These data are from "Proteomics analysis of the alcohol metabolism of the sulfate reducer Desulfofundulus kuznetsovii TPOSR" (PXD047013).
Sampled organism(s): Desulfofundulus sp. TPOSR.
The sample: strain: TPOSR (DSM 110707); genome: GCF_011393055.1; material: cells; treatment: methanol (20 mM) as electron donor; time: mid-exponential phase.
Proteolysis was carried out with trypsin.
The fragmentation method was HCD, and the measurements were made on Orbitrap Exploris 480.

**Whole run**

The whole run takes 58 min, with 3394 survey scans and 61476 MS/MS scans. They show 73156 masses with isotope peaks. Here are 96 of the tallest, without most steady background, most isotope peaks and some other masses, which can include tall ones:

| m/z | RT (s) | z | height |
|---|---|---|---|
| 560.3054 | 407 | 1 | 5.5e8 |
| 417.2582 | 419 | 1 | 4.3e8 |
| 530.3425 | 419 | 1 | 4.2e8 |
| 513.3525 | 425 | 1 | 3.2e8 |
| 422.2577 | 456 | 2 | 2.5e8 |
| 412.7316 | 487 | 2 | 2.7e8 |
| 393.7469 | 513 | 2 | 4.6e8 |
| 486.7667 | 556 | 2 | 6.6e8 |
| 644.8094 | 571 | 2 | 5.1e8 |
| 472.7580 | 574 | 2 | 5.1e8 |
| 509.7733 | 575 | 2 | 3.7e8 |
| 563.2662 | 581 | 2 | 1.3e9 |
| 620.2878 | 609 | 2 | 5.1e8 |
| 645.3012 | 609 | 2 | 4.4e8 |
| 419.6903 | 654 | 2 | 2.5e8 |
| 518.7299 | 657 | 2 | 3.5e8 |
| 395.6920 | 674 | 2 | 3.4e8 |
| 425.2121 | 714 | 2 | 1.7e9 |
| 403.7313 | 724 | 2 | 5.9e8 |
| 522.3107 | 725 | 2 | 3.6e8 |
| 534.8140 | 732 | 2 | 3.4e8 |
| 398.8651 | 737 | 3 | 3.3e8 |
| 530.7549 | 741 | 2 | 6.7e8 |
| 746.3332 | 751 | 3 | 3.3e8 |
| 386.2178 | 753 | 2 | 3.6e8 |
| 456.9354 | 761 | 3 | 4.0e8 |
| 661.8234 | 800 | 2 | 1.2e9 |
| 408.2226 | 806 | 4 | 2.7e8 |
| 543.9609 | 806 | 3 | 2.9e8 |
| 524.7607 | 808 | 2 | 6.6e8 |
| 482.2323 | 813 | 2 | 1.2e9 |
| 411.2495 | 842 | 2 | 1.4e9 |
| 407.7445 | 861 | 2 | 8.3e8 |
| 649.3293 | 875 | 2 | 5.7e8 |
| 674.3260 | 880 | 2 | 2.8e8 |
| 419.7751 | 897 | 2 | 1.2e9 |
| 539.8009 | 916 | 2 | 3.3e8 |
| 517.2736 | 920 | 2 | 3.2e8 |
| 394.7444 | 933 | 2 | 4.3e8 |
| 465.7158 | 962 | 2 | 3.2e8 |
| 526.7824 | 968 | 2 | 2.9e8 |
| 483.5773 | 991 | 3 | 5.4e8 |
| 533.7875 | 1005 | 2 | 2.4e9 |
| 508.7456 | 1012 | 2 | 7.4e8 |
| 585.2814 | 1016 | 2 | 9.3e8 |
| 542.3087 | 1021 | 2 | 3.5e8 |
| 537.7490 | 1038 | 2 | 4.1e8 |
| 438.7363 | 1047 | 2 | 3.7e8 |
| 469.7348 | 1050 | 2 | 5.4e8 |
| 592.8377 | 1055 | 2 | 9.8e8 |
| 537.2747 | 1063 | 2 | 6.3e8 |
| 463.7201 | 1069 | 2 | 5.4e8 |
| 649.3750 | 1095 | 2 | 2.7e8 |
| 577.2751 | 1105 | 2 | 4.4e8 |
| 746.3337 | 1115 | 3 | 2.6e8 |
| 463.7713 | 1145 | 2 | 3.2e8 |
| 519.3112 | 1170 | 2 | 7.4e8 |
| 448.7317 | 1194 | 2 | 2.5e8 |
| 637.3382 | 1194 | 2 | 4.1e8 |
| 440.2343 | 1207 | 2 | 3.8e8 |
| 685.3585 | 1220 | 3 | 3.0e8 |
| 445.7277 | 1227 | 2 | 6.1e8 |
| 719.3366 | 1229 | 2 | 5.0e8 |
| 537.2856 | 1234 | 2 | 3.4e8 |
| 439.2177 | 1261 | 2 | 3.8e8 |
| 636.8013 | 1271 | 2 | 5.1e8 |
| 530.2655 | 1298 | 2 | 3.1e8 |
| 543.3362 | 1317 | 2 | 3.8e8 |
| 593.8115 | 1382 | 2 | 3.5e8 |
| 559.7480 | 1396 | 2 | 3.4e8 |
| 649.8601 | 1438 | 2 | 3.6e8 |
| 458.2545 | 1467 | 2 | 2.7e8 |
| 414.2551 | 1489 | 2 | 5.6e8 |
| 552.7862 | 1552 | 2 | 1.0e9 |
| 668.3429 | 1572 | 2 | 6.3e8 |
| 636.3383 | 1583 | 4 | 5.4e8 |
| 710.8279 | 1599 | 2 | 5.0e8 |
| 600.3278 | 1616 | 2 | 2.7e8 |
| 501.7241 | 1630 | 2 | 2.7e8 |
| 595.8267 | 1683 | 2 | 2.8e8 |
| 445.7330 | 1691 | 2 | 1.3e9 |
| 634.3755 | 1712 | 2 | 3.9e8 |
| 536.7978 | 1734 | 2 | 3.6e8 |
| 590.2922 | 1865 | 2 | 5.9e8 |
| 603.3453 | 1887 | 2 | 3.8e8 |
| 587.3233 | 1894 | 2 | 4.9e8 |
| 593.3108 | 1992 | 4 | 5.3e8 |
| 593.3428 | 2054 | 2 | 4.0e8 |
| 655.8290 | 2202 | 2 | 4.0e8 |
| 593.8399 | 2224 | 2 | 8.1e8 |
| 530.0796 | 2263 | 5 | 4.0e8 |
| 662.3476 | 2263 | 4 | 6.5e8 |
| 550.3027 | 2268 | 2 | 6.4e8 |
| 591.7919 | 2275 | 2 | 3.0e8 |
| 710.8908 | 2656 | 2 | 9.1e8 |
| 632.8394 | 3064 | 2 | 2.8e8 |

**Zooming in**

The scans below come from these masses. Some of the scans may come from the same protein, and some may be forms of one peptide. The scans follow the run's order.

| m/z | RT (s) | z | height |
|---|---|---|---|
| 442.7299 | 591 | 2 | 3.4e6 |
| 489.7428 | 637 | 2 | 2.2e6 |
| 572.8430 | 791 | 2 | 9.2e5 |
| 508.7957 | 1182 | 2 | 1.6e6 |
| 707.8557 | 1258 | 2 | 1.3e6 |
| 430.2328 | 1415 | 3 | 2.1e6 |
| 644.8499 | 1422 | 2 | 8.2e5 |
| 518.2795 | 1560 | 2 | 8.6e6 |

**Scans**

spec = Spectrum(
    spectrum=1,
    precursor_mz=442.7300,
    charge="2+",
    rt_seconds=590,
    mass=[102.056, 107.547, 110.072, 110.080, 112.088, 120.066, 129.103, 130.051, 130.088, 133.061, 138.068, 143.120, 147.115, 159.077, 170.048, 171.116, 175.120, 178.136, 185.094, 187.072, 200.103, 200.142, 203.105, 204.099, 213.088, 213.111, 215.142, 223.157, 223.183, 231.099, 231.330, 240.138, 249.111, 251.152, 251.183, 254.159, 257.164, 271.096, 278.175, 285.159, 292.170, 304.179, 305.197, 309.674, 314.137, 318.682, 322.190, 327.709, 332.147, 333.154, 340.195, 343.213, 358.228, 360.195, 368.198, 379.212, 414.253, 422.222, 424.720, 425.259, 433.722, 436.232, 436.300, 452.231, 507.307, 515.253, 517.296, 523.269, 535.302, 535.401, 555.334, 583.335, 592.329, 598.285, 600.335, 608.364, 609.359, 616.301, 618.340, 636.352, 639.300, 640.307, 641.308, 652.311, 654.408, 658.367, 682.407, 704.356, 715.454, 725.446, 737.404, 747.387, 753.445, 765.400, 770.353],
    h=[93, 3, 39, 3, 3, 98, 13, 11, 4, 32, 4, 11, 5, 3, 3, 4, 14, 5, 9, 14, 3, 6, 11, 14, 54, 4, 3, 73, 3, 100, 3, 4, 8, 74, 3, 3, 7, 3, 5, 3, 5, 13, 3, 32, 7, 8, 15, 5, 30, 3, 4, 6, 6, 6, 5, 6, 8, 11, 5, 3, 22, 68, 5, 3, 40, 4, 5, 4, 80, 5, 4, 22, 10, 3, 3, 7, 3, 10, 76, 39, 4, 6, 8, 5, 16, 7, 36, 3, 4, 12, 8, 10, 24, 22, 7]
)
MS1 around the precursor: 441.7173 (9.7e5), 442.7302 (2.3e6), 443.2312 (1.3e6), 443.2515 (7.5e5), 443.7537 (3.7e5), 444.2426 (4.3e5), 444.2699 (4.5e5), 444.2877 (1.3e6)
Peak annotations: y2-H2O (231.099) | y1 (120.066) | y1-H2O (102.056) | b6 (535.302) | b7-H2O (618.340) | b2 (251.152) | a2 (223.157) | b5 (436.232) | a6 (507.307) | b7 (636.352) | imm. H (110.072) | b7-H2O^2 (309.674) | y3-H2O (332.147) | b8 (765.400) | p-H2O^2 (433.722) | b3 (322.190) | b3-H2O (304.179) | y7-H2O (616.301) | y8 (747.387) | y2 (249.111) | a8 (737.404) | b7^2 (318.682) | b4 (379.212) | b6-H2O (517.296) | int AGGV (285.159)
First choice: HIAGGVTET
Match confidence: near certain, 99%
Close rivals: none
Source protein: S-layer homology domain-containing protein (SAMN02745219_03213, A0A1M6LQ64, Desulfofundulus thermosubterraneus)

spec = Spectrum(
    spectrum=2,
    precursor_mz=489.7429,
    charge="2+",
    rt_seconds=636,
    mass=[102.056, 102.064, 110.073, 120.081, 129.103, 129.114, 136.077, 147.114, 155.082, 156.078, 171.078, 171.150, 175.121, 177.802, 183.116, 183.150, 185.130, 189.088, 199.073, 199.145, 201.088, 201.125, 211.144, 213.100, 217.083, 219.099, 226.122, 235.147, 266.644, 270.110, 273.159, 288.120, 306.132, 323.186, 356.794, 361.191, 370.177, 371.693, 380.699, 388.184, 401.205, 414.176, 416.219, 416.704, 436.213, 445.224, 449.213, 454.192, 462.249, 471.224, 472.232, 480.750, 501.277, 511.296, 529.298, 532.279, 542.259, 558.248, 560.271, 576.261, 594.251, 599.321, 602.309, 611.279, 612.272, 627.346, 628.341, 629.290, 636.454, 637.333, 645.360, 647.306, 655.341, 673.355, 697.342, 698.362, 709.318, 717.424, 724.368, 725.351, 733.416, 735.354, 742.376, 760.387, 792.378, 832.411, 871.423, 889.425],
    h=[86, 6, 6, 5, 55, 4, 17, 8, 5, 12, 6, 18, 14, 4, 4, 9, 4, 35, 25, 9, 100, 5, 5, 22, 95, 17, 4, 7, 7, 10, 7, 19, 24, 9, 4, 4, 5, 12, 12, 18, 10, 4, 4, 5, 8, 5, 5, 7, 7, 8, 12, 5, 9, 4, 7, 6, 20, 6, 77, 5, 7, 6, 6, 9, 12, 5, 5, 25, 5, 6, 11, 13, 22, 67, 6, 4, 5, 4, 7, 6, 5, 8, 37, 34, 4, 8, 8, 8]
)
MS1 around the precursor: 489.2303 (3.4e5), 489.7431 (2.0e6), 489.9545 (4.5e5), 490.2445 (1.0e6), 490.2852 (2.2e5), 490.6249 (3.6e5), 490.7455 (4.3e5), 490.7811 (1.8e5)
Peak annotations: y2-H2O (201.088) | int DT (217.083) | imm. E (102.056) | b6 (560.271) | b7 (673.355) | b8-H2O (742.376) | int DT-CO (189.088) | b8 (760.387) | int DT-H2O (199.073) | y3 (306.132) | b7-H2O (655.341) | b6-H2O (542.259) | y3-H2O (288.120) | b4 (388.184) | y2 (219.099) | b8-H2O^2 (371.693) | b8^2 (380.699) | a7 (645.360) | y4-H2O (401.205) | b9-H2O (871.423) | b9 (889.425) | b9-H2O^2 (436.213) | b5-H2O (471.224) | b3 (273.159) | a6 (532.279) | b9^2 (445.224) | int LS (201.125) | b4-H2O (370.177) | int LS-H2O (183.116) | int KDTA (416.219) | int AL (185.130)
First choice: SGKDTALSEA
Match confidence: near certain, 99%
Close rivals: none
Source protein: S-layer homology domain-containing protein (SAMN02745219_03213, A0A1M6LQ64, Desulfofundulus thermosubterraneus)

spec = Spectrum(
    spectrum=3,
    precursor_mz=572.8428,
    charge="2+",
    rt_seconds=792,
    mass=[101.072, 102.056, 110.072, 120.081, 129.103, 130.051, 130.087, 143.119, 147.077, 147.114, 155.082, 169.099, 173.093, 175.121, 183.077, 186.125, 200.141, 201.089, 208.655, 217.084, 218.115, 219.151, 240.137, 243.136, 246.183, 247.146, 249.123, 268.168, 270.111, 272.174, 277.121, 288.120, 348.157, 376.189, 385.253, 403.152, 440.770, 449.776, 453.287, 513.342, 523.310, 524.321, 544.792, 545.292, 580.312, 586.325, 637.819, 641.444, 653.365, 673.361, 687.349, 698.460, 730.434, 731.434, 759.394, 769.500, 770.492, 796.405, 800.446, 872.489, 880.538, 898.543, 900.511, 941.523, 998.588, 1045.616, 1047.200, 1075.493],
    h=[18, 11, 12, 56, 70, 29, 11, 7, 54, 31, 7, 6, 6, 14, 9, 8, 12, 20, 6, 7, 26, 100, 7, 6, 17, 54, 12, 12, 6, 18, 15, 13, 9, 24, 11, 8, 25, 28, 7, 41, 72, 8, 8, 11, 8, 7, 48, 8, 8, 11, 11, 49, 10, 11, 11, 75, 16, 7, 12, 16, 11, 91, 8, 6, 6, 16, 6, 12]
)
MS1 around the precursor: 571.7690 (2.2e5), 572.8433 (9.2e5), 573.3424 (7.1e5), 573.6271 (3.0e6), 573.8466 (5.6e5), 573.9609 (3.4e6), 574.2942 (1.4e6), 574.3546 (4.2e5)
Peak annotations: a2 (219.151) | y9 (898.543) | y8 (769.500) | y10^2 (523.310) | y1-H2O (129.103) | imm. F (120.081) | b2 (247.146) | y7 (698.460) | y5 (513.342) | y1 (147.114) | y9^2 (449.776) | y9-H2O^2 (440.770) | b3 (376.189) | int EA (201.089) | y2 (246.183) | y10 (1045.616) | int FE (277.121) | int FE-CO (249.123) | int PAV (268.168) | y8^2 (385.253) | y9-H2O (880.538) | y1-NH3 (130.087) | imm. E (102.056) | int FEA (348.157) | int EA-H2O (183.077) | int GK (186.125) | y6 (641.444) | int PA (169.099) | int EA-CO (173.093)
First choice: VFEAGKPAVVK
Match confidence: near certain, 99%
Close rivals: none
Source protein: S-layer homology domain-containing protein (SAMN02745219_03213, A0A1M6LQ64, Desulfofundulus thermosubterraneus)

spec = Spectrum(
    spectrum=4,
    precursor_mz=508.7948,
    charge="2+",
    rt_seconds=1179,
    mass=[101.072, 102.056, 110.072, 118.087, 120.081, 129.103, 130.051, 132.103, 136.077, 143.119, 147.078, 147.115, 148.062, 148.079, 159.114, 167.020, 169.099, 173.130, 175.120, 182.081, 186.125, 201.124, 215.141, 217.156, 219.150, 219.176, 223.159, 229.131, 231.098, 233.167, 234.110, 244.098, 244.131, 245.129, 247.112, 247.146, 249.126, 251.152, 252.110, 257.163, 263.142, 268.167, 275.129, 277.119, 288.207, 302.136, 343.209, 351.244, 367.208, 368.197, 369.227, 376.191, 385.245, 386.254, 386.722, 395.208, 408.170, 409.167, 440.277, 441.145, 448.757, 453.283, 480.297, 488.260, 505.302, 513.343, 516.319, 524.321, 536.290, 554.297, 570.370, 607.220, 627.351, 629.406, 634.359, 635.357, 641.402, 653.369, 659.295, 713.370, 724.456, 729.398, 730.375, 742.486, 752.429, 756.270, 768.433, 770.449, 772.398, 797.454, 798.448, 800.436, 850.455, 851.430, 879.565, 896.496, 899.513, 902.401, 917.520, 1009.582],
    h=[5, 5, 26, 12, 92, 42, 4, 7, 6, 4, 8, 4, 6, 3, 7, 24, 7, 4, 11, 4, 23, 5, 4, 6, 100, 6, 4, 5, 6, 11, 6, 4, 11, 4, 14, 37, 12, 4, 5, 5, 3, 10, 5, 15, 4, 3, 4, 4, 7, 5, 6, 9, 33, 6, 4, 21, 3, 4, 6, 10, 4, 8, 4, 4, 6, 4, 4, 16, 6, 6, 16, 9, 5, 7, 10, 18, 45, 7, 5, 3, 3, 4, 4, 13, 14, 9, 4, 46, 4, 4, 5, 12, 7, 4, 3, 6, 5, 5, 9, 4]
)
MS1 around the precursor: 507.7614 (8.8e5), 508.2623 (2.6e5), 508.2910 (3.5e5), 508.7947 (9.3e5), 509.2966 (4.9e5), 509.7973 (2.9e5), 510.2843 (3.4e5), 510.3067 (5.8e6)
Against scan 3, the neutral mass is about 128.10 Da lighter. Recurring here: that scan's b2 and b3. Shifted by that mass: that scan's y2 to 118.087 (y1 here), y5 to 385.245 (y4 here), y6 to 513.343 (y5 here), y7 to 570.370 (y6 here), y8 to 641.402 (y7 here).
Peak annotations: a2 (219.150) | imm. F (120.081) | y8 (770.449) | y7 (641.402) | b2 (247.146) | y4 (385.245) | int GK (186.125) | y6 (570.370) | int FE (277.119) | y8-H2O (752.429) | int FE-CO (249.126) | b8 (800.436) | y1 (118.087) | int PAV (268.167) | y9 (917.520) | b3 (376.191) | int PA (169.099) | y2 (217.156) | int AGK (257.163) | imm. E (102.056) | b9 (899.513) | b2-H2O (229.131) | y5 (513.343) | b7 (729.398)
First choice: VFEAGKPAVV
Match confidence: near certain, 99%
Close rivals: none
Source protein: S-layer homology domain-containing protein (SAMN02745219_03213, A0A1M6LQ64, Desulfofundulus thermosubterraneus)

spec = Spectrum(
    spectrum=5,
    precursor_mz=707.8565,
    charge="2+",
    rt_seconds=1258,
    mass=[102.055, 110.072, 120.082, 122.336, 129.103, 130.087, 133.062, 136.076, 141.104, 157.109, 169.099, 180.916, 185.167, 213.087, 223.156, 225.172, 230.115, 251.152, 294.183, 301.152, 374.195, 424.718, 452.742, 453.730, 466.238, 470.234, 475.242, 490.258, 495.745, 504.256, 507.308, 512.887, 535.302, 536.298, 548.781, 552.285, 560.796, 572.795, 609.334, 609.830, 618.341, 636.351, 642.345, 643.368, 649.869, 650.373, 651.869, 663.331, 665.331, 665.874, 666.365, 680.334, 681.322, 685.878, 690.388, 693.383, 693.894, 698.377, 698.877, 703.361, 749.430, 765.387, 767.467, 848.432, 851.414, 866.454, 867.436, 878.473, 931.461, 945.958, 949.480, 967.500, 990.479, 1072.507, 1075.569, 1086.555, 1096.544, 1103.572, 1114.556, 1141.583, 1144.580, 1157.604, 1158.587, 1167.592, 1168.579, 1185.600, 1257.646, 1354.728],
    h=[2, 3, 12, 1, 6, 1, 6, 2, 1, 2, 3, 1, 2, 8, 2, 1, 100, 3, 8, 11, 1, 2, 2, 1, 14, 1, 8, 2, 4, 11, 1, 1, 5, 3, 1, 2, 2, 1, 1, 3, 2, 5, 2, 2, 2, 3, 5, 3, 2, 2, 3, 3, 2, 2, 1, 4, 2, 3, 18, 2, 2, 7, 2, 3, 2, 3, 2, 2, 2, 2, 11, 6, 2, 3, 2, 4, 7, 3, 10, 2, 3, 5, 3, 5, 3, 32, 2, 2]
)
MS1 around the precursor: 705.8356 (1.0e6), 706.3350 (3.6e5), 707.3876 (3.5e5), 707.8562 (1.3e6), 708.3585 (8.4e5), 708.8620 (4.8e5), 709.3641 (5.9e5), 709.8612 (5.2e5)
Relative to scan 1, this peptide measures about 530.25 Da heavier. The peaks in common include that scan's b2, b6, b7 and b8.
Peak annotations: y2 (230.115) | b12 (1185.600) | imm. F (120.082) | b10-H2O (949.480) | y3 (301.152) | b11 (1114.556) | b10-H2O^2 (475.242) | y2-NH3 (213.087) | b11-H2O (1096.544) | b8 (765.387) | b10 (967.500) | y1 (133.062) | a12 (1157.604) | b12-H2O (1167.592) | b6 (535.302) | b7 (636.351) | b9 (866.454) | b9-H2O (848.432) | int AP (169.099) | b2 (251.152) | imm. H (110.072) | imm. E (102.055) | b7-H2O (618.341) | b9-H2O^2 (424.718) | a2 (223.156) | int AP-CO (141.104) | a6 (507.308) | b11-H2O^2 (548.781) | b8-H2O^2 (374.195)
First choice: HIAGGVTETTFAPN
Match confidence: near certain, 99%
Close rivals: none
Source protein: S-layer homology domain-containing protein (SAMN02745219_03213, A0A1M6LQ64, Desulfofundulus thermosubterraneus)

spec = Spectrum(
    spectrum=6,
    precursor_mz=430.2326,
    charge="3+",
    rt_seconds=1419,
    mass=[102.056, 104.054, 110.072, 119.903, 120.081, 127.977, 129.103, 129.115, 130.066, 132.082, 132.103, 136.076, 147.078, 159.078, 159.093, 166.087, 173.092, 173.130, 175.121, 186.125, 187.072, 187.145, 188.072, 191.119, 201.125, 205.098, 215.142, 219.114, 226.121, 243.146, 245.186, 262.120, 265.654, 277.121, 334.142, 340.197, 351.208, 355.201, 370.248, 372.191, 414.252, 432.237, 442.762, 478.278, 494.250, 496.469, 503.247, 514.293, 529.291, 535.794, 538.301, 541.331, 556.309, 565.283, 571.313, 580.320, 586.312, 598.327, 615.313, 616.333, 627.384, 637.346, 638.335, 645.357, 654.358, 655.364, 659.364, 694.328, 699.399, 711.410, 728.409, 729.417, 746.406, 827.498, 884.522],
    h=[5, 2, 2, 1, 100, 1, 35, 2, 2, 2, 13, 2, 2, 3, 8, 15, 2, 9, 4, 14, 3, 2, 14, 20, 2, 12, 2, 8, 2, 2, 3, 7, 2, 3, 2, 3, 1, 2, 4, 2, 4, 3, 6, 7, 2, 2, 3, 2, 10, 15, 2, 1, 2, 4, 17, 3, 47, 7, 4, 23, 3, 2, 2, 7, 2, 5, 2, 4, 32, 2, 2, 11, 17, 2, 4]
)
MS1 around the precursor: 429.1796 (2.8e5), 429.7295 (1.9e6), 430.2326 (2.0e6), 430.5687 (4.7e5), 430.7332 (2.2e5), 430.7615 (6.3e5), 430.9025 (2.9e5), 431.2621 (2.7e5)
Peak annotations: imm. F (120.081) | y5 (586.312) | y6 (699.399) | a2 (191.119) | y11^2 (571.313) | y10^2 (535.794) | int GK (186.125) | y4 (529.291) | imm. W (159.093) | b2 (219.114) | y9^2 (478.278) | y8^2 (442.762) | y8 (884.522) | y1 (175.121) | y7^2 (414.252) | int AGKI (370.248) | int AD (187.072) | int AD-CO (159.078) | y3 (432.237) | y7 (827.498) | imm. R (129.115) | b8-NH3^2 (372.191) | b3 (334.142)
First choice: FADAGKIGPWAR
Match confidence: near certain, 99%
Close rivals: none
Source protein: S-layer homology domain-containing protein (SAMN02745219_03213, A0A1M6LQ64, Desulfofundulus thermosubterraneus)

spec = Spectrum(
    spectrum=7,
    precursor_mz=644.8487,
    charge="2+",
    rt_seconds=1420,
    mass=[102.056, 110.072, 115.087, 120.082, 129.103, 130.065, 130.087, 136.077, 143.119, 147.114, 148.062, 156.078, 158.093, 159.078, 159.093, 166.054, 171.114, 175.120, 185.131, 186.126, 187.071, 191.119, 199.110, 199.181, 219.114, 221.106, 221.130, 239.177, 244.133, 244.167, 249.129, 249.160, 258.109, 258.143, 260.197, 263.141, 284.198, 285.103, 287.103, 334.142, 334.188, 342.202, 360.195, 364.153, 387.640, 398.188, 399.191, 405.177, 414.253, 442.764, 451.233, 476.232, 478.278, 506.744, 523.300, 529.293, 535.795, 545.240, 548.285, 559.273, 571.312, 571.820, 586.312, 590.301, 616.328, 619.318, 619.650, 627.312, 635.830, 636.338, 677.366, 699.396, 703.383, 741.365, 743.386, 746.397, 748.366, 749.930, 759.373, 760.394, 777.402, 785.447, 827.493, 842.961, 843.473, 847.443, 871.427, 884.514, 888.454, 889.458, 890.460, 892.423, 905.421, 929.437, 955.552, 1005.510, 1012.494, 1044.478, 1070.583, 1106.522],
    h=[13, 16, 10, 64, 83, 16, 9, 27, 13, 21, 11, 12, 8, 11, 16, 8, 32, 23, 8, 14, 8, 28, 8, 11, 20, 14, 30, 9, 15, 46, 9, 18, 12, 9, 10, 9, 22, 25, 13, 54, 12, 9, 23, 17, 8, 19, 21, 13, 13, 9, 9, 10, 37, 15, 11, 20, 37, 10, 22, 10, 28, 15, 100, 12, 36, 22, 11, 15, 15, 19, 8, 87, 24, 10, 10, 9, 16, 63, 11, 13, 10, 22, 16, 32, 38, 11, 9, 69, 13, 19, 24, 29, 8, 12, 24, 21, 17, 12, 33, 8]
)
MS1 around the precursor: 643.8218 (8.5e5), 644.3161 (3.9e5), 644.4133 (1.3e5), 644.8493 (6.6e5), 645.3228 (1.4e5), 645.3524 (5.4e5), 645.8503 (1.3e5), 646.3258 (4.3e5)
The same neutral mass as scan 6, in a different charge state and at about the same time. Shared peaks include scan 6's y6, y7, y7^2, y8, y8^2, y9^2, y10^2 and y11^2.
Peak annotations: y5 (586.312) | y6 (699.396) | y8 (884.514) | imm. F (120.082) | b3 (334.142) | y10^2 (535.795) | y9^2 (478.278) | y10 (1070.583) | a2 (191.119) | y11^2 (571.312) | y9 (955.552) | b7 (703.383) | y1 (175.120) | b2 (219.114) | y4 (529.293) | p-NH3^2 (636.338) | y7 (827.493) | imm. W (159.093) | y7^2 (414.253) | b8 (760.394) | b4 (405.177) | b6 (590.301) | int ADA (258.109) | b8-NH3 (743.386) | y8^2 (442.764) | y1-NH3 (158.093)
First choice: FADAGKIGPWAR
Match confidence: near certain, 99%
Close rivals: none
Source protein: S-layer homology domain-containing protein (SAMN02745219_03213, A0A1M6LQ64, Desulfofundulus thermosubterraneus)

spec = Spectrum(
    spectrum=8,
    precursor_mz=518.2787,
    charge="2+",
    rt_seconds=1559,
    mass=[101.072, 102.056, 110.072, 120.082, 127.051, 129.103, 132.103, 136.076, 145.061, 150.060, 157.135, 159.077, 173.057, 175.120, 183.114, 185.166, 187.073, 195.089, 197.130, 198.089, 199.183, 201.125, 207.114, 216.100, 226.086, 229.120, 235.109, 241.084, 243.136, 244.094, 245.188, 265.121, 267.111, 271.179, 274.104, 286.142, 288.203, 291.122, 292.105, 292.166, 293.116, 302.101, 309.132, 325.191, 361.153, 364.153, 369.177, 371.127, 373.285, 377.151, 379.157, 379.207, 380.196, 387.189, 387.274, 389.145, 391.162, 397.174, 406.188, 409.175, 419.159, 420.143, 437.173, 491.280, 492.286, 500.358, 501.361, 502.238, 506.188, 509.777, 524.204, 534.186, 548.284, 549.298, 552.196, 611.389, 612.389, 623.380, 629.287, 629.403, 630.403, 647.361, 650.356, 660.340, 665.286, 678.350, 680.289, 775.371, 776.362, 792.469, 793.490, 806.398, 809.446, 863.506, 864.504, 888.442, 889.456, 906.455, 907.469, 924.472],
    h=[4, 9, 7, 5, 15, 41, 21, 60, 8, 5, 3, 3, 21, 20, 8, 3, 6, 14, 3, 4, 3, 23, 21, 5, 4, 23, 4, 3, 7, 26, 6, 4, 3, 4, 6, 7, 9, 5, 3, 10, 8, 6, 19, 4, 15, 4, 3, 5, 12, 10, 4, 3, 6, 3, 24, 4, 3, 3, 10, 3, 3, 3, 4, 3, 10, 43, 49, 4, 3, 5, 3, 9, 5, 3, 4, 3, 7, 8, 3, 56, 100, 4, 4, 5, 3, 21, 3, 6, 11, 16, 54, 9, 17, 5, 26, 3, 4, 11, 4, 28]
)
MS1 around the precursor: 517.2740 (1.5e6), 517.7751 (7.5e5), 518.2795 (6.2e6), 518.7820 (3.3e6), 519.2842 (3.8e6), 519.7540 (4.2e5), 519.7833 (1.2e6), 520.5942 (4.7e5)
Peak annotations: imm. Y (136.076) | y5 (629.403) | y4 (500.358) | b3 (244.094) | y3 (387.274) | b2 (173.057) | y1 (175.120) | y6 (792.469) | imm. E (102.056) | y2 (288.203) | a2 (145.061) | a3 (216.100) | y7 (863.506) | y2-NH3 (271.179) | b3-H2O (226.086) | int AYE (364.153) | b4-H2O (389.145) | y5-H2O (611.389)
First choice: GDAYEIVIR
Match confidence: near certain, 99%
Close rivals: none
Source protein: S-layer homology domain-containing protein (SAMN02745219_03213, A0A1M6LQ64, Desulfofundulus thermosubterraneus)

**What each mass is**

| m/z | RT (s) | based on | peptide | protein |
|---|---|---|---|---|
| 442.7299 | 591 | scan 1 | HIAGGVTET | S-layer homology domain-containing protein (A0A1M6LQ64) |
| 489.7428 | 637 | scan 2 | SGKDTALSEA | S-layer homology domain-containing protein (A0A1M6LQ64) |
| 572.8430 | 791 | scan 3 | VFEAGKPAVVK | S-layer homology domain-containing protein (A0A1M6LQ64) |
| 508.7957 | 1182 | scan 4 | VFEAGKPAVV | S-layer homology domain-containing protein (A0A1M6LQ64) |
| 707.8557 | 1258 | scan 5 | HIAGGVTETTFAPN | S-layer homology domain-containing protein (A0A1M6LQ64) |
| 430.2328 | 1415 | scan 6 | FADAGKIGPWAR | S-layer homology domain-containing protein (A0A1M6LQ64) |
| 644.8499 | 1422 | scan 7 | FADAGKIGPWAR | S-layer homology domain-containing protein (A0A1M6LQ64) |
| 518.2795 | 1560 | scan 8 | GDAYEIVIR | S-layer homology domain-containing protein (A0A1M6LQ64) |

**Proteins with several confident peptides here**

- Scans 1, 2, 3, 4, 5, 6, 7 and 8: 7 peptides of S-layer homology domain-containing protein (SAMN02745219_03213, A0A1M6LQ64, Desulfofundulus thermosubterraneus). These scans cover residues 470-480, 526-534, 633-646, 726-735 and 744-755 of its 800 residues.